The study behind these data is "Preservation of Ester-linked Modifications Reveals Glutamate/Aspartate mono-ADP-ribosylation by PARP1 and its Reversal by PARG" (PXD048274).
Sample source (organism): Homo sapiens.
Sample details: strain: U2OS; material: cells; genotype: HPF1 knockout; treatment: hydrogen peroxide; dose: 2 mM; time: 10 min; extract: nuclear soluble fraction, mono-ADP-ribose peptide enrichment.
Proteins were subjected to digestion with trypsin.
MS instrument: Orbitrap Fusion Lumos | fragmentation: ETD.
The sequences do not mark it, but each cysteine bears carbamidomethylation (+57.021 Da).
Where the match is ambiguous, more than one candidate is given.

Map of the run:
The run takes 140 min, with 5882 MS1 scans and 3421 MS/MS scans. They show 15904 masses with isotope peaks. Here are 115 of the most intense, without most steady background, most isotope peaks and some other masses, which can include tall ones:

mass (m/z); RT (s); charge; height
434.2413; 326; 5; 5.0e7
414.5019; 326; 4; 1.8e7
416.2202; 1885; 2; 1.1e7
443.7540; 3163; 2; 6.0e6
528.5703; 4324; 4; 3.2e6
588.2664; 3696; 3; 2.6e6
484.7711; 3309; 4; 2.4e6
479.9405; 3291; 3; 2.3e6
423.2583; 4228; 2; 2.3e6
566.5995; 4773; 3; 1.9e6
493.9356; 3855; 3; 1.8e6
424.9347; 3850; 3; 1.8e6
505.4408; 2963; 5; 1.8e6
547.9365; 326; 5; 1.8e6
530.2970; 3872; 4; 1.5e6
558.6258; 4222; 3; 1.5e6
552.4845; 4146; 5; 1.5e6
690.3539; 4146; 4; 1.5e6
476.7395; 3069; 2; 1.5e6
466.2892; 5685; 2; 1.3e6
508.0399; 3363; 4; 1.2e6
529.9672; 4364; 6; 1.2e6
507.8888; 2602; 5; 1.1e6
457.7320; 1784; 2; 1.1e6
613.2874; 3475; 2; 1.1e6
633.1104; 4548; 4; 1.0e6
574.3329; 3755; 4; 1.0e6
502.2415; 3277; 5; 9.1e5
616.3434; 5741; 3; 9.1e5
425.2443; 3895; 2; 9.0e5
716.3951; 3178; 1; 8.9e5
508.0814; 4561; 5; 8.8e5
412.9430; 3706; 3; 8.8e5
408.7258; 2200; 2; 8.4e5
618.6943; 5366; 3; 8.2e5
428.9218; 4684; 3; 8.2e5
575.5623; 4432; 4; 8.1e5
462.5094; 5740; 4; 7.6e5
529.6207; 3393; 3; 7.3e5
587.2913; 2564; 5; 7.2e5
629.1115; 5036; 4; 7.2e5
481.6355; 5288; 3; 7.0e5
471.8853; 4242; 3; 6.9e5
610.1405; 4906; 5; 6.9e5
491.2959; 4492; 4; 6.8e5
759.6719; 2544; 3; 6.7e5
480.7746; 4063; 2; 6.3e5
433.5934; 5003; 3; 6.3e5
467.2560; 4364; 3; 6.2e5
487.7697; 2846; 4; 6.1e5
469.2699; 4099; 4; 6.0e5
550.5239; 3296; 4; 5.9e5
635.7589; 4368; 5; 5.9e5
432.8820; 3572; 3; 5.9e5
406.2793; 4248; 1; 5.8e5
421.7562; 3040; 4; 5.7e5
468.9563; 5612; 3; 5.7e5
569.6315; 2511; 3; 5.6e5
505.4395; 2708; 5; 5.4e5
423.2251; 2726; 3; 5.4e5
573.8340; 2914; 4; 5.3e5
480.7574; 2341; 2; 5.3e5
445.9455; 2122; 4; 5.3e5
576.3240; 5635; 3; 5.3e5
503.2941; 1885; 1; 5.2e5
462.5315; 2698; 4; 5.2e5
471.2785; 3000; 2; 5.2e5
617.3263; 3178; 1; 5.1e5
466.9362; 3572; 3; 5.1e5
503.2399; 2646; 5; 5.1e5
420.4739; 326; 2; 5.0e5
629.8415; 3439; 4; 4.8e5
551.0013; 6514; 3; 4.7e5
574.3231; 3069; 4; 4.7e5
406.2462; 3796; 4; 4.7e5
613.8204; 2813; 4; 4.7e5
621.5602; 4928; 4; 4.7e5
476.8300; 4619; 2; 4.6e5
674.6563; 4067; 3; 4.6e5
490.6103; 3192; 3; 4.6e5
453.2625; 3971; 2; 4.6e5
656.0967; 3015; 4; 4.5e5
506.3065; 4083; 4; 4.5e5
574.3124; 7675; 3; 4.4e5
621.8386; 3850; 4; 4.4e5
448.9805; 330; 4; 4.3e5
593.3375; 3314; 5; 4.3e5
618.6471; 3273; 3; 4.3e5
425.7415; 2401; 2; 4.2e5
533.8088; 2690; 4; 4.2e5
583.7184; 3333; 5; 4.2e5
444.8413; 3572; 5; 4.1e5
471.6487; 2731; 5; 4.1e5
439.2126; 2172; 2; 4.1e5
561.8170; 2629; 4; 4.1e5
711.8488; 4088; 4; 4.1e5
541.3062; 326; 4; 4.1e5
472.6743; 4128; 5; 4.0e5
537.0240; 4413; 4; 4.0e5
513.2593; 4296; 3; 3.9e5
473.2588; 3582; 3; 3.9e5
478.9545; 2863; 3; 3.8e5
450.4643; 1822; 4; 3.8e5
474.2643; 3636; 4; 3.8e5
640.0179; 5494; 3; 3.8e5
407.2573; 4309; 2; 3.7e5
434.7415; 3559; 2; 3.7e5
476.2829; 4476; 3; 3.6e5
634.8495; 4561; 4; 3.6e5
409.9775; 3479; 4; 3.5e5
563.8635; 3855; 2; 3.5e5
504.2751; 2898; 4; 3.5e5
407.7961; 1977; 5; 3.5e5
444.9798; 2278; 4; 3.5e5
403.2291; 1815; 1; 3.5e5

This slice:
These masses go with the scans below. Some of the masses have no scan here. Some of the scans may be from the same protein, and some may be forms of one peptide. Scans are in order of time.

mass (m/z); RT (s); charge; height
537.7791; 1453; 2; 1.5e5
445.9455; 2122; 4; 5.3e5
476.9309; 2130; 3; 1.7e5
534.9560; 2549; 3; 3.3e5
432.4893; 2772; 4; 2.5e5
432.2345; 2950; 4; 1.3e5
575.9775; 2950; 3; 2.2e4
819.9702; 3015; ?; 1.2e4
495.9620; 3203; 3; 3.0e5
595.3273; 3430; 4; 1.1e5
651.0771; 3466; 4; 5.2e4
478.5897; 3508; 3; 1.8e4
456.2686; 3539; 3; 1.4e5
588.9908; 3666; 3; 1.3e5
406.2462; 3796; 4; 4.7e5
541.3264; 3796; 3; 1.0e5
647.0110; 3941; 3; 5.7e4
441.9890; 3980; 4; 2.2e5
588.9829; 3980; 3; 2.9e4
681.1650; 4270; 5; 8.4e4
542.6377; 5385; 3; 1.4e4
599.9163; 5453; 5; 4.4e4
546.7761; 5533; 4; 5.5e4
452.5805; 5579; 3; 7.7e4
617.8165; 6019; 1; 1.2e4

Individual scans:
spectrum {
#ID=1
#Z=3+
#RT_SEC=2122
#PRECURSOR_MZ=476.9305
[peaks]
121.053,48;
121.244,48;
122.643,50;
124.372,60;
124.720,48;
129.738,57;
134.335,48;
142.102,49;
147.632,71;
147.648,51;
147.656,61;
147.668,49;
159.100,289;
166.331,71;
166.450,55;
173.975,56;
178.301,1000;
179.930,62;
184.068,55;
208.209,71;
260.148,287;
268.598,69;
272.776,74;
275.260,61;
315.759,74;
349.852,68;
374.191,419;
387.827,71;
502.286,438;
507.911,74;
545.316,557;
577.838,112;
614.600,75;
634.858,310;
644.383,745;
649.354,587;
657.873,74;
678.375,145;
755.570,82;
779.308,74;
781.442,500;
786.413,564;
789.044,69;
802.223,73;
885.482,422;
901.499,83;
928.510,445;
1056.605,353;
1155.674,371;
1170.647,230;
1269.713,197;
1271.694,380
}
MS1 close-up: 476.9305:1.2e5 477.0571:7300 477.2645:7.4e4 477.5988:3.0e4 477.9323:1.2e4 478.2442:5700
Best match: GSNLRVHFKNTR 99%
Source protein: Large ribosomal subunit protein uL22 (RPL17, P18621)
Labelled peaks: 159.100 [z1], 260.148 [z2], 374.191 [z3], 502.286 [z4], 545.316 [c5], 577.838 [z9^2+], 634.858 [z10^2+], 644.383 [c6], 649.354 [z5], 678.375 [z11^2+], 781.442 [c7], 786.413 [z6], 885.482 [z7], 901.499 [y7], 928.510 [c8], 1056.605 [c9], 1155.674 [z9+H], 1170.647 [c10], 1269.713 [z10+H], 1271.694 [c11]

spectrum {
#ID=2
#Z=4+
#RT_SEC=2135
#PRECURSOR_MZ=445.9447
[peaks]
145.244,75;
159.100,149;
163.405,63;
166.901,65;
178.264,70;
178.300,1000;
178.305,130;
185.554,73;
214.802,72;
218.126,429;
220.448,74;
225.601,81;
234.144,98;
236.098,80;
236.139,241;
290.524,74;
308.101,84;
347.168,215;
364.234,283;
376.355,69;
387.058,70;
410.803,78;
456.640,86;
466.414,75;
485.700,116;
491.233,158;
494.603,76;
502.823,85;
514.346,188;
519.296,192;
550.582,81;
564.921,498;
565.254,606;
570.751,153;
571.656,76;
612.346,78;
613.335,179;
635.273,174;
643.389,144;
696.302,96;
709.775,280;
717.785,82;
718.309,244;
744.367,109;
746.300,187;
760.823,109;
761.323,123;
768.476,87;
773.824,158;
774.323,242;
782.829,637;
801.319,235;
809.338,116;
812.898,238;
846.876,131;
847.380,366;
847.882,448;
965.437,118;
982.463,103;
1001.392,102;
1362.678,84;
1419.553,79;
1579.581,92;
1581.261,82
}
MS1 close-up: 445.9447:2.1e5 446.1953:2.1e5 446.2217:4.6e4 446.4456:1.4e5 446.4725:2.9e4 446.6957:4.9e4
Best match: unidentified

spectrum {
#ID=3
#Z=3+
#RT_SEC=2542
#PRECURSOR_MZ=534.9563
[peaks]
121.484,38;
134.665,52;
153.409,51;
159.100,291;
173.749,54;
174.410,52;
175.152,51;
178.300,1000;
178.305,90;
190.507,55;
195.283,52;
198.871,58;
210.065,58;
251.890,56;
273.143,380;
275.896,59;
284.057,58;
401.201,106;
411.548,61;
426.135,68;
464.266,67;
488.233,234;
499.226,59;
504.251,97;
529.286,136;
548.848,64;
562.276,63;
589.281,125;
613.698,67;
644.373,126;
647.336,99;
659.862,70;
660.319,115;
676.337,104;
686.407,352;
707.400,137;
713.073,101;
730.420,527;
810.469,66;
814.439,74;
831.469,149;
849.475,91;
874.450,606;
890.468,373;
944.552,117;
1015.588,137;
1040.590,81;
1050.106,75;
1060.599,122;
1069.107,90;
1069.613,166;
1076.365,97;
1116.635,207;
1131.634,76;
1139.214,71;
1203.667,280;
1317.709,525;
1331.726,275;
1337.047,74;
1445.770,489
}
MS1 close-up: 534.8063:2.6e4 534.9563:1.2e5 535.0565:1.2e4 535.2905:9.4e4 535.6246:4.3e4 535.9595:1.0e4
Best match: AAQNISKTIATSQNR 99%
Source protein: Prohibitin-2 (PHB2, Q99623)
Labelled peaks: 159.100 [z1], 273.143 [z2], 401.201 [z3], 488.233 [z4], 504.251 [y4], 589.281 [z5], 660.319 [z6], 676.337 [y6], 730.420 [c7], 831.469 [c8], 874.450 [z8], 890.468 [y8], 944.552 [c9], 1015.588 [c10], 1116.635 [c11], 1203.667 [c12], 1317.709 [z12+H], 1331.726 [c13], 1445.770 [c14]

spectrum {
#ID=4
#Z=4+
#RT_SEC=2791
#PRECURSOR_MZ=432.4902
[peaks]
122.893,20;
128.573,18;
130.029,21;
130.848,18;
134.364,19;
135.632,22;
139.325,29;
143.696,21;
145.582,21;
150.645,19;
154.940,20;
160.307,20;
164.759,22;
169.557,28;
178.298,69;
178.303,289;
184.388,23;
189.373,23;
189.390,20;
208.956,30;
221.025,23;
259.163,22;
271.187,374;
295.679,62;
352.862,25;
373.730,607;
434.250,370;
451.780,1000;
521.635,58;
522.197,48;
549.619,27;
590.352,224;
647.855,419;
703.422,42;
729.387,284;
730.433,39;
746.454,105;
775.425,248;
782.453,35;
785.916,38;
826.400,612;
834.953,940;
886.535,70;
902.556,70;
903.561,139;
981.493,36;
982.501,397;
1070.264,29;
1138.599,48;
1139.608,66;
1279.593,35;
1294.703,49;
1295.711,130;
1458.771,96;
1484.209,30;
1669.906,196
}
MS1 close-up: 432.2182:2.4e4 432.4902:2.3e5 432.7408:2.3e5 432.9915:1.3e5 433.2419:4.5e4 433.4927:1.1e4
Best match: GHPPALRRRPWNNR 50%
Source protein: Isoform 4 of Fc receptor-like B (FCRLB, Q6BAA4-4), if the peptide is right
Labelled peaks: 295.679 [c6^2+], 373.730 [c7^2+], 451.780 [c8^2+], 590.352 [c6], 746.454 [c7], 902.556 [c8]

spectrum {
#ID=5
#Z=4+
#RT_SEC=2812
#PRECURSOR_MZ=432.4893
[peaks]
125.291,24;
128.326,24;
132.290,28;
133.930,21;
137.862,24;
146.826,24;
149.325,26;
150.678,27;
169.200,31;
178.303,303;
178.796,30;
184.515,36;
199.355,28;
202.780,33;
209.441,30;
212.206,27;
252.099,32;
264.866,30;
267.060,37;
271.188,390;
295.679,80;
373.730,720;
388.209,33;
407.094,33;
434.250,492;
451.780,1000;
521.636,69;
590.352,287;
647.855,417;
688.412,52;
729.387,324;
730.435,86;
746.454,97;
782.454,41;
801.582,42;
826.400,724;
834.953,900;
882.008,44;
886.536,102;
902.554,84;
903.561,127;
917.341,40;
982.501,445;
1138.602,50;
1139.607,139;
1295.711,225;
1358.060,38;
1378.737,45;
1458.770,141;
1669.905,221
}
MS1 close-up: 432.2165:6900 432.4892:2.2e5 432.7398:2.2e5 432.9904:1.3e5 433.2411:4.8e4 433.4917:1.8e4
Best match: GHPPALRRRPWNNR 40%
Source protein: Isoform 4 of Fc receptor-like B (FCRLB, Q6BAA4-4), if the peptide is right
Labelled peaks: 295.679 [c6^2+], 373.730 [c7^2+], 451.780 [c8^2+], 590.352 [c6], 746.454 [c7], 902.554 [c8]

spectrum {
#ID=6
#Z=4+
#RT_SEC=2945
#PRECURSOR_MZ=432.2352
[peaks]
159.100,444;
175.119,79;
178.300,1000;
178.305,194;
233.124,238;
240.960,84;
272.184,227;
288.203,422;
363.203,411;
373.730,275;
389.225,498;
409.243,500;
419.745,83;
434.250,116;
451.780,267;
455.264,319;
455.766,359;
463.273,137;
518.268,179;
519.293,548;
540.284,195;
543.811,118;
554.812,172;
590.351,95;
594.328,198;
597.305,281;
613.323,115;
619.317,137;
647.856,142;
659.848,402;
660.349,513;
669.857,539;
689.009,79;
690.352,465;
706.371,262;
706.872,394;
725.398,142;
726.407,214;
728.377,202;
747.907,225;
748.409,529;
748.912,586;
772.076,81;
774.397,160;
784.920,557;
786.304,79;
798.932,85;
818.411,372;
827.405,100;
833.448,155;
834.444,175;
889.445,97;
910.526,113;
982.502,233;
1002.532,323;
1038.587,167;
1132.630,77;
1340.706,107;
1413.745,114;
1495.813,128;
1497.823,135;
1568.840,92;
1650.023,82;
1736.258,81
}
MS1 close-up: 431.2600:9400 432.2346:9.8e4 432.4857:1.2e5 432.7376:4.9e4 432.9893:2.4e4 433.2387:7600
Best match: NTRETAQAIKGMHIR 99%
Source protein: Large ribosomal subunit protein uL22 (RPL17, P18621)
Labelled peaks: 159.100 [z1], 175.119 [y1], 233.124 [c2], 272.184 [z2], 288.203 [y2], 363.203 [z6^2+], 389.225 [c3], 409.243 [z3], 419.745 [z7^2+], 455.264 [z8^2+], 455.766 [z8^2+ isotope], 518.268 [c4], 519.293 [z9^2+], 540.284 [z4], 554.812 [z10^2+], 594.328 [c11^2+], 597.305 [z5], 613.323 [y5], 619.317 [c5], 659.848 [c12^2+], 660.349 [c12^2+ isotope], 669.857 [z12^2+], 690.352 [c6], 725.398 [z6], 726.407 [z6+H], 728.377 [c13^2+], 747.907 [z13^2+], 784.920 [c14^2+], 818.411 [c7], 889.445 [c8], 910.526 [z8+H], 1002.532 [c9], 1038.587 [z9+H], 1495.813 [z13+H], 1568.840 [c14]

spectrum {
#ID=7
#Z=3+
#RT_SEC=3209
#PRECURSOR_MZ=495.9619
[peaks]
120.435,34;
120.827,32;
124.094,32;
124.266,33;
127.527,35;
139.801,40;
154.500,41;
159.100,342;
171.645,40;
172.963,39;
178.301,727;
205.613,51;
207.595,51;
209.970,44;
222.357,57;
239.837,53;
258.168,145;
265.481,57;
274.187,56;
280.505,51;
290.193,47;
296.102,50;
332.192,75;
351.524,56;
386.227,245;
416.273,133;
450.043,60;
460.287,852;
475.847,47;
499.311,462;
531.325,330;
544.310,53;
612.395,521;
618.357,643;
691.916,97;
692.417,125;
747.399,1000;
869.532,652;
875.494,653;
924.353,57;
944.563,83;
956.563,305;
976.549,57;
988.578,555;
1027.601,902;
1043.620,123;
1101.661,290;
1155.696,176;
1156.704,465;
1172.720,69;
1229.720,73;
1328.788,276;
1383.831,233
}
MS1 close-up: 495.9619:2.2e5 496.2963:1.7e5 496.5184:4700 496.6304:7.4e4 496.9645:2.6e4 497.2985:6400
Best match: SQVKASEKILQVR 99%
Source protein: Treacle protein (TCOF1, Q13428)
Labelled peaks: 159.100 [z1], 258.168 [z2], 274.187 [y2], 332.192 [c3], 386.227 [z3], 460.287 [c4], 499.311 [z4], 531.325 [c5], 612.395 [z5], 618.357 [c6], 691.916 [z12^2+], 692.417 [z12^2+ isotope], 747.399 [c7], 869.532 [z7], 875.494 [c8], 956.563 [z8], 988.578 [c9], 1027.601 [z9], 1043.620 [y9], 1101.661 [c10], 1155.696 [z10], 1156.704 [z10+H], 1229.720 [c11], 1328.788 [c12], 1383.831 [z12+H]

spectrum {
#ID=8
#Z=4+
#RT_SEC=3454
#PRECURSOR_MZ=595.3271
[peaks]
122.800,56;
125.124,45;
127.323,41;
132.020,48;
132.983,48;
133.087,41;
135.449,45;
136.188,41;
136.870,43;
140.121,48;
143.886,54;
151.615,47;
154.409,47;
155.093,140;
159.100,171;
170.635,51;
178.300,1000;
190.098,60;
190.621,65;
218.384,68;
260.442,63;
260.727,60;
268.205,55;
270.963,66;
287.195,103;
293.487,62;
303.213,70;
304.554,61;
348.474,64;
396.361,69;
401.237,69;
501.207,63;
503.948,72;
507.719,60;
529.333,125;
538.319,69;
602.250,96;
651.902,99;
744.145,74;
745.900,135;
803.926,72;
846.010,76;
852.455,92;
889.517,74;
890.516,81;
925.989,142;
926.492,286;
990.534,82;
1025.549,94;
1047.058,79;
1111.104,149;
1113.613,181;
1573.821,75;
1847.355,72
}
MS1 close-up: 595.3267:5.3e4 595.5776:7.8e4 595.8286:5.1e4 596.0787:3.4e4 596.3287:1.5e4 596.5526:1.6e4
Best match: unassigned

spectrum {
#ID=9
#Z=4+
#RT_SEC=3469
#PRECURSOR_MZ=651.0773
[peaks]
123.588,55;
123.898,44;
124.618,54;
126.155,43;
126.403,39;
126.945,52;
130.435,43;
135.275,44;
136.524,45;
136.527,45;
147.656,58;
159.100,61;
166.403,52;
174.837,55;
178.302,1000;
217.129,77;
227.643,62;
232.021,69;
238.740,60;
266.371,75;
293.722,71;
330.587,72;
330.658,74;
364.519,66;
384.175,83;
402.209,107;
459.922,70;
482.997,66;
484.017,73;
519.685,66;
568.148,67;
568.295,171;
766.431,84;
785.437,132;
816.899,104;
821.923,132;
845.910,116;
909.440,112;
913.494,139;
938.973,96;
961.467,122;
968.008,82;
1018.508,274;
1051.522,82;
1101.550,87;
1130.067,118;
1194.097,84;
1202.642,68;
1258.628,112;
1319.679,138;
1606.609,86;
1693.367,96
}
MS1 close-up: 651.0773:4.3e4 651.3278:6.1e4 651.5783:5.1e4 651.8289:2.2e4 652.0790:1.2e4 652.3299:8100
Best match: AQQGVQRQGVSYSVHAYTGQPSPR 90%
Source protein: Mitotic interactor and substrate of PLK1 (MISP, Q8IVT2)
Labelled peaks: 159.100 [z1], 217.129 [c2], 402.209 [c4], 568.295 [z5], 785.437 [c7], 816.899 [z15^2+], 821.923 [c15^2+], 909.440 [z17^2+], 913.494 [c8], 938.973 [c17^2+], 961.467 [z9+H], 1051.522 [z19^2+], 1319.679 [c12]

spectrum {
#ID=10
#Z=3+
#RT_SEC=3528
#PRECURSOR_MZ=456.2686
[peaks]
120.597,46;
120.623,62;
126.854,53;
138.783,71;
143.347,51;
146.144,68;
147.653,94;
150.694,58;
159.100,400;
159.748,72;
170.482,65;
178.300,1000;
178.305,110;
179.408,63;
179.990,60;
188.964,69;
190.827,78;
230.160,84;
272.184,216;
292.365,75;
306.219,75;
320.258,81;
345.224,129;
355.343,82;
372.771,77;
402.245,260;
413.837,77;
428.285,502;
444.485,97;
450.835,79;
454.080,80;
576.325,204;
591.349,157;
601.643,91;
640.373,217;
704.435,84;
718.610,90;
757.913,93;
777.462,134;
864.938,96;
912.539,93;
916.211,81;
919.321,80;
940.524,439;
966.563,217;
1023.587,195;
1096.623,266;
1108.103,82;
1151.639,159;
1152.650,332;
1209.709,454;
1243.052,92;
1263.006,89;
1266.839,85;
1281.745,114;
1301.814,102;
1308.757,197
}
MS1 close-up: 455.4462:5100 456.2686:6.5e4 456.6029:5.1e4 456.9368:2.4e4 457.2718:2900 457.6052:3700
Best match: AKQGYVIYRIR 99%
Source protein: Large ribosomal subunit protein eL15 (RPL15, P61313)
Labelled peaks: 159.100 [z1], 272.184 [z2], 345.224 [c3], 402.245 [c4], 428.285 [z3], 576.325 [z9^2+], 591.349 [z4], 640.373 [z10^2+], 704.435 [z5], 777.462 [c7], 940.524 [c8], 966.563 [z7], 1023.587 [z8], 1096.623 [c9], 1151.639 [z9], 1152.650 [z9+H], 1209.709 [c10]

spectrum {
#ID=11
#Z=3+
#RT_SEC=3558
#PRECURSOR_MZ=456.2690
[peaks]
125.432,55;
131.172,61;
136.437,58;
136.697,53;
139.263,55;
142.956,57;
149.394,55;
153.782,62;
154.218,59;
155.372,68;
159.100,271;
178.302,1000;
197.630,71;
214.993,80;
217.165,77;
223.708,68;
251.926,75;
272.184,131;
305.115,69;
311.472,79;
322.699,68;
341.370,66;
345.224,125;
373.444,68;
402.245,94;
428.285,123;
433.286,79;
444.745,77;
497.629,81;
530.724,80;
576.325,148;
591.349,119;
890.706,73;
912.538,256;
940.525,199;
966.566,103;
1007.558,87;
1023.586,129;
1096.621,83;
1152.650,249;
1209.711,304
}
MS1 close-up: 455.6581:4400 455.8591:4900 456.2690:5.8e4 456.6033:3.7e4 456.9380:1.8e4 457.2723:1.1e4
Same precursor as scan 10. The peaks in common include that scan's c10, z1, z2, z3, z4, z7, z8 and z9^2+.
Best match: AKQGYVIYRIR 99%
Source protein: Large ribosomal subunit protein eL15 (RPL15, P61313)
Labelled peaks: 159.100 [z1], 217.165 [c2], 272.184 [z2], 345.224 [c3], 402.245 [c4], 428.285 [z3], 576.325 [z9^2+], 591.349 [z4], 940.525 [c8], 966.566 [z7], 1023.586 [z8], 1096.621 [c9], 1152.650 [z9+H], 1209.711 [c10]

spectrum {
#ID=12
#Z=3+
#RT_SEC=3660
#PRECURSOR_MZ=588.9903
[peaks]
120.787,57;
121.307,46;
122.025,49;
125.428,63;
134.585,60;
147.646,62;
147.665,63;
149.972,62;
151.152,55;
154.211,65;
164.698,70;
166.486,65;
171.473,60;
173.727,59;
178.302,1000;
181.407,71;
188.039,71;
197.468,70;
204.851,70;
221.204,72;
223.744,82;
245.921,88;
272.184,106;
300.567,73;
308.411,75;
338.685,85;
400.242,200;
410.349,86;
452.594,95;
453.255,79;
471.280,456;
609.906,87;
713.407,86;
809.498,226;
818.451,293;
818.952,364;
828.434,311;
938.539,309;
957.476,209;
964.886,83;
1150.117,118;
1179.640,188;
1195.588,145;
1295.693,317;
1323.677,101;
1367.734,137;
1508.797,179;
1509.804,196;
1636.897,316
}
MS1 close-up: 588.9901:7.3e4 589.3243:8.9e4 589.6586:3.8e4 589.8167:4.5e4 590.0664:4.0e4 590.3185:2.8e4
Best match: (ac)-AKIAKTHEDIEAQIR 99%
Source protein: Splicing factor 3B subunit 1 (SF3B1, O75533)
Labelled peaks: 272.184 [z2], 400.242 [z3], 471.280 [z4], 713.407 [z6], 809.498 [c7], 818.451 [z14^2+], 818.952 [z14^2+ isotope], 828.434 [z7], 938.539 [c8], 957.476 [z8], 1195.588 [z10], 1295.693 [c11], 1323.677 [z11], 1508.797 [z13+H], 1509.804 [z13+H isotope], 1636.897 [z14+H]

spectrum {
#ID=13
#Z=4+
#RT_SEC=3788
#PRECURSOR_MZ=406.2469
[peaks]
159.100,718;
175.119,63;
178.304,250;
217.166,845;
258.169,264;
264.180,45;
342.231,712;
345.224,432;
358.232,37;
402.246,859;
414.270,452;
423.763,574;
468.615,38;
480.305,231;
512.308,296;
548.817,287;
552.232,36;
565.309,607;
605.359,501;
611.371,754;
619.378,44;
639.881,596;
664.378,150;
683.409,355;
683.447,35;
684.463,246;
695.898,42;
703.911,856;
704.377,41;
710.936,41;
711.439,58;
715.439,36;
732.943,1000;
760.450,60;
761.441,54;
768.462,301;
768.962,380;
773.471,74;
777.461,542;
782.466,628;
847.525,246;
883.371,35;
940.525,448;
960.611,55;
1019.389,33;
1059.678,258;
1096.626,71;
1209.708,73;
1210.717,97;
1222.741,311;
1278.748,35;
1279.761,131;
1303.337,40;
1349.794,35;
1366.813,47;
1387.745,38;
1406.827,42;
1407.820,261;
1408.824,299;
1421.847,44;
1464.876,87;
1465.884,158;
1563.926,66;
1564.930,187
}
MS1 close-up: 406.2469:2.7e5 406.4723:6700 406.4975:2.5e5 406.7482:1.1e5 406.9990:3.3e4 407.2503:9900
Relative to scan 11, the neutral mass is about 255.17 Da heavier. The peaks in common include that scan's c2, c3, c4, c8, c9, c10 and z1. Moved by the same mass, divided by the ion's charge: that scan's z8 to 1278.748 (z10 here), z9^2+ to 703.911 (z11^2+ here).
Best match: AKQGYVIYRIRVR 99%
Source protein: Large ribosomal subunit protein eL15 (RPL15, P61313)
Labelled peaks: 159.100 [z1], 175.119 [y1], 217.166 [c2], 258.169 [z2], 264.180 [z4^2+], 342.231 [z5^2+], 345.224 [c3], 402.246 [c4], 414.270 [z3], 423.763 [z6^2+], 480.305 [z7^2+], 512.308 [z12^3+], 548.817 [c9^2+], 565.309 [c5], 605.359 [c10^2+], 611.371 [z9^2+], 639.881 [z10^2+], 664.378 [c6], 683.409 [c11^2+], 684.463 [z5+H], 703.911 [z11^2+], 732.943 [c12^2+], 777.461 [c7], 847.525 [z6+H], 940.525 [c8], 960.611 [z7+H], 1059.678 [z8+H], 1096.626 [c9], 1209.708 [c10], 1210.717 [c10 isotope], 1222.741 [z9+H], 1278.748 [z10], 1279.761 [z10+H], 1407.820 [z11+H], 1408.824 [z11+H isotope], 1464.876 [c12]

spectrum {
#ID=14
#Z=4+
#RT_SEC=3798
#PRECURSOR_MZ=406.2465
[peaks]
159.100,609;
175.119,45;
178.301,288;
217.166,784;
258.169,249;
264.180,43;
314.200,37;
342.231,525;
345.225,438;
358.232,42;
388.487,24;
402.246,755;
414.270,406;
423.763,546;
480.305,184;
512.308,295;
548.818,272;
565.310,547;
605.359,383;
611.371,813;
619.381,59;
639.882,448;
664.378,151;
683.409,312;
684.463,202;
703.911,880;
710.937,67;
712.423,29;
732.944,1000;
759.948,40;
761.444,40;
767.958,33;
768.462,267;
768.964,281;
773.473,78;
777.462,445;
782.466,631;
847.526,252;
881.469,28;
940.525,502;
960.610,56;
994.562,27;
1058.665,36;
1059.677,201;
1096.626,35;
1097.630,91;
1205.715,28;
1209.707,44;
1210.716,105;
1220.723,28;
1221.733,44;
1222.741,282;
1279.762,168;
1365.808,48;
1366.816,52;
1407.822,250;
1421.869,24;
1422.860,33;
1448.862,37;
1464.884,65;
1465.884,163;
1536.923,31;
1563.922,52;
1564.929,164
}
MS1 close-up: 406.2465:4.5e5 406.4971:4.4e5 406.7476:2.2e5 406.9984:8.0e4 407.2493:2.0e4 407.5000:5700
The same precursor as scan 13 and at about the same time. The peaks in common include scan 13's z4^2+, z5^2+, z6^2+, z7^2+, z9^2+, z10^2+, z11^2+ and z12^3+.
Best match: AKQGYVIYRIRVR 99%
Source protein: Large ribosomal subunit protein eL15 (RPL15, P61313)
Labelled peaks: 159.100 [z1], 175.119 [y1], 217.166 [c2], 258.169 [z2], 264.180 [z4^2+], 342.231 [z5^2+], 345.225 [c3], 402.246 [c4], 414.270 [z3], 423.763 [z6^2+], 480.305 [z7^2+], 512.308 [z12^3+], 548.818 [c9^2+], 565.310 [c5], 605.359 [c10^2+], 611.371 [z9^2+], 639.882 [z10^2+], 664.378 [c6], 683.409 [c11^2+], 684.463 [z5+H], 703.911 [z11^2+], 732.944 [c12^2+], 767.958 [z12^2+], 777.462 [c7], 847.526 [z6+H], 940.525 [c8], 960.610 [z7+H], 1058.665 [z8], 1059.677 [z8+H], 1096.626 [c9], 1209.707 [c10], 1221.733 [z9], 1222.741 [z9+H], 1279.762 [z10+H], 1365.808 [c11], 1366.816 [c11 isotope], 1407.822 [z11+H], 1464.884 [c12]

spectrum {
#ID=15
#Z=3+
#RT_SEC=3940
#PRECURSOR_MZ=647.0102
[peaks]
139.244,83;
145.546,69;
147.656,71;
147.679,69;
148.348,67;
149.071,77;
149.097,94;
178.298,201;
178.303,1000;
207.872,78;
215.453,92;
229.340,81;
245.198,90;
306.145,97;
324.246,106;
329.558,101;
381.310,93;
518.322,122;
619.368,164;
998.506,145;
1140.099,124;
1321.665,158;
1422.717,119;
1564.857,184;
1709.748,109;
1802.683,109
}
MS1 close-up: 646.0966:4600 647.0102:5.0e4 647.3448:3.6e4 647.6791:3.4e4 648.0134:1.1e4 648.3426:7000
Best match: MVEEVQKHSVHTLVFR 60%
Source protein: Pleiotropic regulator 1 (PLRG1, O43660), if the peptide is right
Labelled peaks: 518.322 [z4], 619.368 [z5], 998.506 [c8], 1321.665 [c11], 1422.717 [c12], 1564.857 [z13+H]

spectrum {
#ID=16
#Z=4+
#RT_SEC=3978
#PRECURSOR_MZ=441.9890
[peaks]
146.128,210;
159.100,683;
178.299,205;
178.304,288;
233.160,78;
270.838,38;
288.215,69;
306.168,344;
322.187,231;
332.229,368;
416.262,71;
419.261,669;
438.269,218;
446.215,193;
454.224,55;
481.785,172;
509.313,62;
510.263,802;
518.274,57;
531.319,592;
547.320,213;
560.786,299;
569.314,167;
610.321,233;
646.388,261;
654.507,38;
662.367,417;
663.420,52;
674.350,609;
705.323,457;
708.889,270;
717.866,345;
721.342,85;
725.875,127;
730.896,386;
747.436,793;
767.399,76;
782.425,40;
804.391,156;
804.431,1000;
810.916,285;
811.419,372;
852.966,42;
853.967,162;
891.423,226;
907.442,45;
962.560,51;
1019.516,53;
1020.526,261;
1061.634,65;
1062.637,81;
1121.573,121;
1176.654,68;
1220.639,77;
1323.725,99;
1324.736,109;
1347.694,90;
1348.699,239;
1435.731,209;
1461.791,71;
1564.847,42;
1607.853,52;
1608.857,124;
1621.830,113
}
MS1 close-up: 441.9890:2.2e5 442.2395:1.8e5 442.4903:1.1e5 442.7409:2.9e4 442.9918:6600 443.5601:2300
Best match: KSVSQVTKSVDFHFR 99%
Source protein: Targeting protein for Xklp2 (TPX2, Q9ULW0)
Labelled peaks: 146.128 [c1], 159.100 [z1], 233.160 [c2], 306.168 [z2], 322.187 [y2], 332.229 [c3], 419.261 [c4], 438.269 [c8^2+], 446.215 [z7^2+], 481.785 [c9^2+], 510.263 [z8^2+], 531.319 [c10^2+], 547.320 [c5], 560.786 [z9^2+], 610.321 [z10^2+], 646.388 [c6], 662.367 [c12^2+], 674.350 [z11^2+], 705.323 [z5], 717.866 [z12^2+], 721.342 [y5], 730.896 [c13^2+], 747.436 [c7], 767.399 [z13^2+], 804.391 [z6], 804.431 [c14^2+], 810.916 [z14^2+], 811.419 [z14^2+ isotope], 891.423 [z7], 907.442 [y7], 962.560 [c9], 1019.516 [z8], 1020.526 [z8+H], 1061.634 [c10], 1062.637 [c10 isotope], 1121.573 [z9+H], 1176.654 [c11], 1220.639 [z10+H], 1323.725 [c12], 1324.736 [c12 isotope], 1347.694 [z11], 1348.699 [z11+H], 1435.731 [z12+H], 1607.853 [c14], 1621.830 [z14+H]

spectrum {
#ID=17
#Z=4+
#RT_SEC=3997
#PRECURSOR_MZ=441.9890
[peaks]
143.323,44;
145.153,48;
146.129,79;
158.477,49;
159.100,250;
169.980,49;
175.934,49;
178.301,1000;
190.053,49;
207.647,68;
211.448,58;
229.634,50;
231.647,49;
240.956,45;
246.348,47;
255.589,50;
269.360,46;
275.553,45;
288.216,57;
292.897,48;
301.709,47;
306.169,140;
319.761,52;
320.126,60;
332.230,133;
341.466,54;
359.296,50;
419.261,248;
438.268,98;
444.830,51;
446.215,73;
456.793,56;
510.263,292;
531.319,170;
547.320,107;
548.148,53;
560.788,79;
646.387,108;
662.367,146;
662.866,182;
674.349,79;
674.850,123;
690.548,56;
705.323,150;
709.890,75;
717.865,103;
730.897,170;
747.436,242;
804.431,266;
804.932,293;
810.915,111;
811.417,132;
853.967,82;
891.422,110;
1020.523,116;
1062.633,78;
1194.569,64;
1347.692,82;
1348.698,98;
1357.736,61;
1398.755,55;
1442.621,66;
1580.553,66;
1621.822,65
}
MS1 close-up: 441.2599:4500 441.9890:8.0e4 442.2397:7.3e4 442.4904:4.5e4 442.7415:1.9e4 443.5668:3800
The same precursor as scan 16 and at about the same time. Recurring here: that scan's z7, z7^2+, z8^2+, z9^2+, z11, z11^2+, z12^2+ and z14^2+.
Best match: KSVSQVTKSVDFHFR 99%
Source protein: Targeting protein for Xklp2 (TPX2, Q9ULW0)
Labelled peaks: 146.129 [c1], 159.100 [z1], 306.169 [z2], 332.230 [c3], 419.261 [c4], 438.268 [c8^2+], 446.215 [z7^2+], 510.263 [z8^2+], 531.319 [c10^2+], 547.320 [c5], 560.788 [z9^2+], 646.387 [c6], 662.367 [c12^2+], 662.866 [c12^2+ isotope], 674.349 [z11^2+], 674.850 [z11^2+ isotope], 705.323 [z5], 717.865 [z12^2+], 730.897 [c13^2+], 747.436 [c7], 804.431 [c14^2+], 804.932 [c14^2+ isotope], 810.915 [z14^2+], 811.417 [z14^2+ isotope], 891.422 [z7], 1020.523 [z8+H], 1347.692 [z11], 1348.698 [z11+H], 1621.822 [z14+H]

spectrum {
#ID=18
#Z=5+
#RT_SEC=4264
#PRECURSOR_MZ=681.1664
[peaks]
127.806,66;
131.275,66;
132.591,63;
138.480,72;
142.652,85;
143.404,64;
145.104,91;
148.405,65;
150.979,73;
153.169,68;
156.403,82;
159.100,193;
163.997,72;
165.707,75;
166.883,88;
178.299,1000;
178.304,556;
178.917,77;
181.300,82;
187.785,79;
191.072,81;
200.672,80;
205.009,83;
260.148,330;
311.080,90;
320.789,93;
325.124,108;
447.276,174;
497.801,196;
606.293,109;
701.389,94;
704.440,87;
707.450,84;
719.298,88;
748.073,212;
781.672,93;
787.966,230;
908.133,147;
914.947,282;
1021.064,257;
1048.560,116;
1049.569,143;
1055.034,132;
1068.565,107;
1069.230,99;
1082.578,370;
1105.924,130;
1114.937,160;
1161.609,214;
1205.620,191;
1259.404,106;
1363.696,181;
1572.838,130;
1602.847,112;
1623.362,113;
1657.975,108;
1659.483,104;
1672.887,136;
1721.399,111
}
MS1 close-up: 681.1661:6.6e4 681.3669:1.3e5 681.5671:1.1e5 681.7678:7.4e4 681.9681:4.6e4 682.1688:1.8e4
Best match: AISEAQESVTKTTNYSTVPQKQTLPVAPRTR 60%
Source protein: Zinc finger CCCH domain-containing protein 14 (ZC3H14, Q6PJT7), if the peptide is right
Labelled peaks: 159.100 [z1], 260.148 [z2], 447.276 [z8^2+], 497.801 [z9^2+], 748.073 [z20^3+], 787.966 [z14^2+], 914.947 [c17^2+], 1048.560 [c29^3+], 1161.609 [c11], 1363.696 [c13]

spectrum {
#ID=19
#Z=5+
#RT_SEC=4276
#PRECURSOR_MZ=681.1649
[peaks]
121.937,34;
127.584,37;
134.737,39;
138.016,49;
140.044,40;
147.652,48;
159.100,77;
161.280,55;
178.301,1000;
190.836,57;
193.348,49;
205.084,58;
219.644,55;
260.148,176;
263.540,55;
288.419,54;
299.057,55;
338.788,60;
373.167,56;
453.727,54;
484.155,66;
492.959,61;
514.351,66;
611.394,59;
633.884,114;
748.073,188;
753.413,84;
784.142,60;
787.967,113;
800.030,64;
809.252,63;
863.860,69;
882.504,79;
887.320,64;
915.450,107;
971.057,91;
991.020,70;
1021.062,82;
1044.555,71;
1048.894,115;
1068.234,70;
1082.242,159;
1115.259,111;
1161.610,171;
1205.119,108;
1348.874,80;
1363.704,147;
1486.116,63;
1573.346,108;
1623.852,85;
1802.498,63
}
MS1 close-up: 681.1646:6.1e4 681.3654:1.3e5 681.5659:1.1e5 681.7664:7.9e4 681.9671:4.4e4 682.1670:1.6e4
Best match: AISEAQESVTKTTNYSTVPQKQTLPVAPRTR 60%
Source protein: Zinc finger CCCH domain-containing protein 14 (ZC3H14, Q6PJT7), if the peptide is right
Labelled peaks: 159.100 [z1], 260.148 [z2], 748.073 [z20^3+], 787.967 [z14^2+], 1082.242 [c30^3+], 1161.610 [c11], 1205.119 [c22^2+], 1363.704 [c13]

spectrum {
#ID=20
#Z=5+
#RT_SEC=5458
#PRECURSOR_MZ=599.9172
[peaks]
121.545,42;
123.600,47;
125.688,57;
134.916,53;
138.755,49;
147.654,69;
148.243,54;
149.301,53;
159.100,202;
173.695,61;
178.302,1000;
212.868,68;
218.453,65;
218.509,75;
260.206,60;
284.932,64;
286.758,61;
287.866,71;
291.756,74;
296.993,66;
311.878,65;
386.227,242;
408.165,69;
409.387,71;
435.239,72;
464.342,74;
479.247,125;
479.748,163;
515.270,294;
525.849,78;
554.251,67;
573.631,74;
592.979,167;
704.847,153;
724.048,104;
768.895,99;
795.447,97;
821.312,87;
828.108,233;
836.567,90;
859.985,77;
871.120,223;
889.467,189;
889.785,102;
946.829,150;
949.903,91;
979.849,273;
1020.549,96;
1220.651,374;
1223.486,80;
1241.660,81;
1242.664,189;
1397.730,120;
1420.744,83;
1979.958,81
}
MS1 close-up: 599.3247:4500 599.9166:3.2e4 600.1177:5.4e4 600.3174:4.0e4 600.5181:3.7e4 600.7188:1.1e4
Best match: TIVQLENEIYQIKQQHGEANKENIR 90%
Source protein: Pre-mRNA-splicing factor SPF27 (BCAS2, O75934)
Labelled peaks: 159.100 [z1], 386.227 [z3], 479.247 [z8^2+], 515.270 [z4], 592.979 [z15^3+], 795.447 [c13^2+], 828.108 [c21^3+], 871.120 [c22^3+], 946.829 [c24^3+], 1020.549 [c17^2+], 1220.651 [c10], 1241.660 [c21^2+]

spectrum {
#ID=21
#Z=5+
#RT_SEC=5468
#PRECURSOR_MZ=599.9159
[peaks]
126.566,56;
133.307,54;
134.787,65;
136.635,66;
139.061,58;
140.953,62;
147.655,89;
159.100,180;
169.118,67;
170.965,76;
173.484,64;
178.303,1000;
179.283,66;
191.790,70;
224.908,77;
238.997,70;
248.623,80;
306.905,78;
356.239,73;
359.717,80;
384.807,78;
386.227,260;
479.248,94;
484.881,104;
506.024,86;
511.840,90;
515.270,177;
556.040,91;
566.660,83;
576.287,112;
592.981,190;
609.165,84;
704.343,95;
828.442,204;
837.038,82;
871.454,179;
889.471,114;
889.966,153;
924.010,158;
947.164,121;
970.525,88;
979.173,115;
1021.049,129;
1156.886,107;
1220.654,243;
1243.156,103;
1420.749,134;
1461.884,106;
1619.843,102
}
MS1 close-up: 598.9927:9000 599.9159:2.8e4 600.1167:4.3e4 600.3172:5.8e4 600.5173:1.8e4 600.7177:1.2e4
The same precursor as scan 20 and at about the same time. Recurring here: scan 20's c10, z1, z3, z4, z8^2+ and z15^3+.
Best match: TIVQLENEIYQIKQQHGEANKENIR 90%
Source protein: Pre-mRNA-splicing factor SPF27 (BCAS2, O75934)
Labelled peaks: 159.100 [z1], 386.227 [z3], 479.248 [z8^2+], 515.270 [z4], 576.287 [z10^2+], 592.981 [z15^3+], 704.343 [z12^2+], 828.442 [z7], 1220.654 [c10]

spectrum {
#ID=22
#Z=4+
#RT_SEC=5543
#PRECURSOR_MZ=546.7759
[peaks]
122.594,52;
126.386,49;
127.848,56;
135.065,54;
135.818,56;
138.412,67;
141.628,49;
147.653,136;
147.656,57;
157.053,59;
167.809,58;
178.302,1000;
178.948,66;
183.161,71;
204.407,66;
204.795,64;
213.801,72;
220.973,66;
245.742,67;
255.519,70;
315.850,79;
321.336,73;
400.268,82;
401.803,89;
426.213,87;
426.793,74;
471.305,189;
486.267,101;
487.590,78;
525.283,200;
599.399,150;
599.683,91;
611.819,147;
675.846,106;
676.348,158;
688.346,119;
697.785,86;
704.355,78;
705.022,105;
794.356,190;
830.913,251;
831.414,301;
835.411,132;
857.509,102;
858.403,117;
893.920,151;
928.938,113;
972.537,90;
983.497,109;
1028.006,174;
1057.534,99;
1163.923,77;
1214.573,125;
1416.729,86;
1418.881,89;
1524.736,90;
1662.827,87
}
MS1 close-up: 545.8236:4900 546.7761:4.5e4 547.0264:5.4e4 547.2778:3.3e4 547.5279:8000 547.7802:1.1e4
Best match: GFGFVYFQNHDAADKAAVVK 99%
Source protein: Heterogeneous nuclear ribonucleoprotein A0 (HNRNPA0, Q13151)
Labelled peaks: 400.268 [z4], 426.213 [c4], 471.305 [z5], 486.267 [z10^2+], 525.283 [c5], 599.399 [z6], 611.819 [z12^2+], 675.846 [z13^2+], 676.348 [z13^2+ isotope], 688.346 [c6], 704.355 [z19^3+], 830.913 [z15^2+], 831.414 [z15^2+ isotope], 835.411 [c7], 857.509 [z9+H], 928.938 [c17^2+], 972.537 [z10+H], 1028.006 [c19^2+], 1214.573 [c10]

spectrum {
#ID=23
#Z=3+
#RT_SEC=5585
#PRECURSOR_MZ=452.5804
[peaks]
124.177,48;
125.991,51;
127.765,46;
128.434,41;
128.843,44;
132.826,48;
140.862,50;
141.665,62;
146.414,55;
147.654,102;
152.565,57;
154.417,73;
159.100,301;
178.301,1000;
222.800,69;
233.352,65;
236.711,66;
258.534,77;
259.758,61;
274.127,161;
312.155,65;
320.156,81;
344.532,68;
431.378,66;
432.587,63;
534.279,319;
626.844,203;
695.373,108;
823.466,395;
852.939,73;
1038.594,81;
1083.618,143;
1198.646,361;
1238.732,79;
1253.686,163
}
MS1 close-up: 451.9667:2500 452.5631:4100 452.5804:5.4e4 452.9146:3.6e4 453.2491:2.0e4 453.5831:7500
Best match: SNTYVIKLFDR 99%
Source protein: Protein lin-37 homolog (LIN37, Q96GY3)
Labelled peaks: 159.100 [z1], 274.127 [z2], 320.156 [c3], 534.279 [z4], 626.844 [z10^2+], 695.373 [c6], 823.466 [c7], 1038.594 [z8+H], 1083.618 [c9], 1198.646 [c10], 1253.686 [z10+H]

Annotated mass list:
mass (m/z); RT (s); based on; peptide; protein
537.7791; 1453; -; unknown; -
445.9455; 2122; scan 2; unknown; -
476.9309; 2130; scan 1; GSNLRVHFKNTR; RPL17
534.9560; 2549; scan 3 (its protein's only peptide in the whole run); AAQNISKTIATSQNR; PHB2 (rests on one peptide)
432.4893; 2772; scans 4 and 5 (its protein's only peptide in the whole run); GHPPALRRRPWNNR (uncertain); FCRLB, if the peptide is right (rests on one peptide)
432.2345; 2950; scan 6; NTRETAQAIKGMHIR; RPL17
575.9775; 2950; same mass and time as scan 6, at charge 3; NTRETAQAIKGMHIR; RPL17
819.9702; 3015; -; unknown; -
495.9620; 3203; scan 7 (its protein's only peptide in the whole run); SQVKASEKILQVR; TCOF1 (rests on one peptide)
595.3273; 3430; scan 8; unknown; -
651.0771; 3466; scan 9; AQQGVQRQGVSYSVHAYTGQPSPR; MISP
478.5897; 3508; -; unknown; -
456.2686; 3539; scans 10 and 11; AKQGYVIYRIR; RPL15
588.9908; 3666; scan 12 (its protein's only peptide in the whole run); (ac)-AKIAKTHEDIEAQIR; SF3B1 (rests on one peptide)
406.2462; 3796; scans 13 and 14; AKQGYVIYRIRVR; RPL15
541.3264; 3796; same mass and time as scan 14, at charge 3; AKQGYVIYRIRVR; RPL15
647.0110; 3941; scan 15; MVEEVQKHSVHTLVFR (uncertain); PLRG1, if the peptide is right
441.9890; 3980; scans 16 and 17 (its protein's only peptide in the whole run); KSVSQVTKSVDFHFR; TPX2 (rests on one peptide)
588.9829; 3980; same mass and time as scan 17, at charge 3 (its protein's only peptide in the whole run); KSVSQVTKSVDFHFR; TPX2 (rests on one peptide)
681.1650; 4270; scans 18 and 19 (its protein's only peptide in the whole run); AISEAQESVTKTTNYSTVPQKQTLPVAPRTR (uncertain); ZC3H14, if the peptide is right (rests on one peptide)
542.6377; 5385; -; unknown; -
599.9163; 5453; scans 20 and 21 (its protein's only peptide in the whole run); TIVQLENEIYQIKQQHGEANKENIR; BCAS2 (rests on one peptide)
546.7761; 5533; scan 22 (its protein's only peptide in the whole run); GFGFVYFQNHDAADKAAVVK; HNRNPA0 (rests on one peptide)
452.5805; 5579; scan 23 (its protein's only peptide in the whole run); SNTYVIKLFDR; LIN37 (rests on one peptide)
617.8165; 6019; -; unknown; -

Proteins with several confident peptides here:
- Scans 1 and 6: 2 peptides of Large ribosomal subunit protein uL22 (RPL17, P18621). These scans cover residues 19-42 of its 184 residues.
- Scans 10, 11, 13 and 14: 2 peptides of Large ribosomal subunit protein eL15 (RPL15, P61313). These scans cover residues 55-67 of its 204 residues.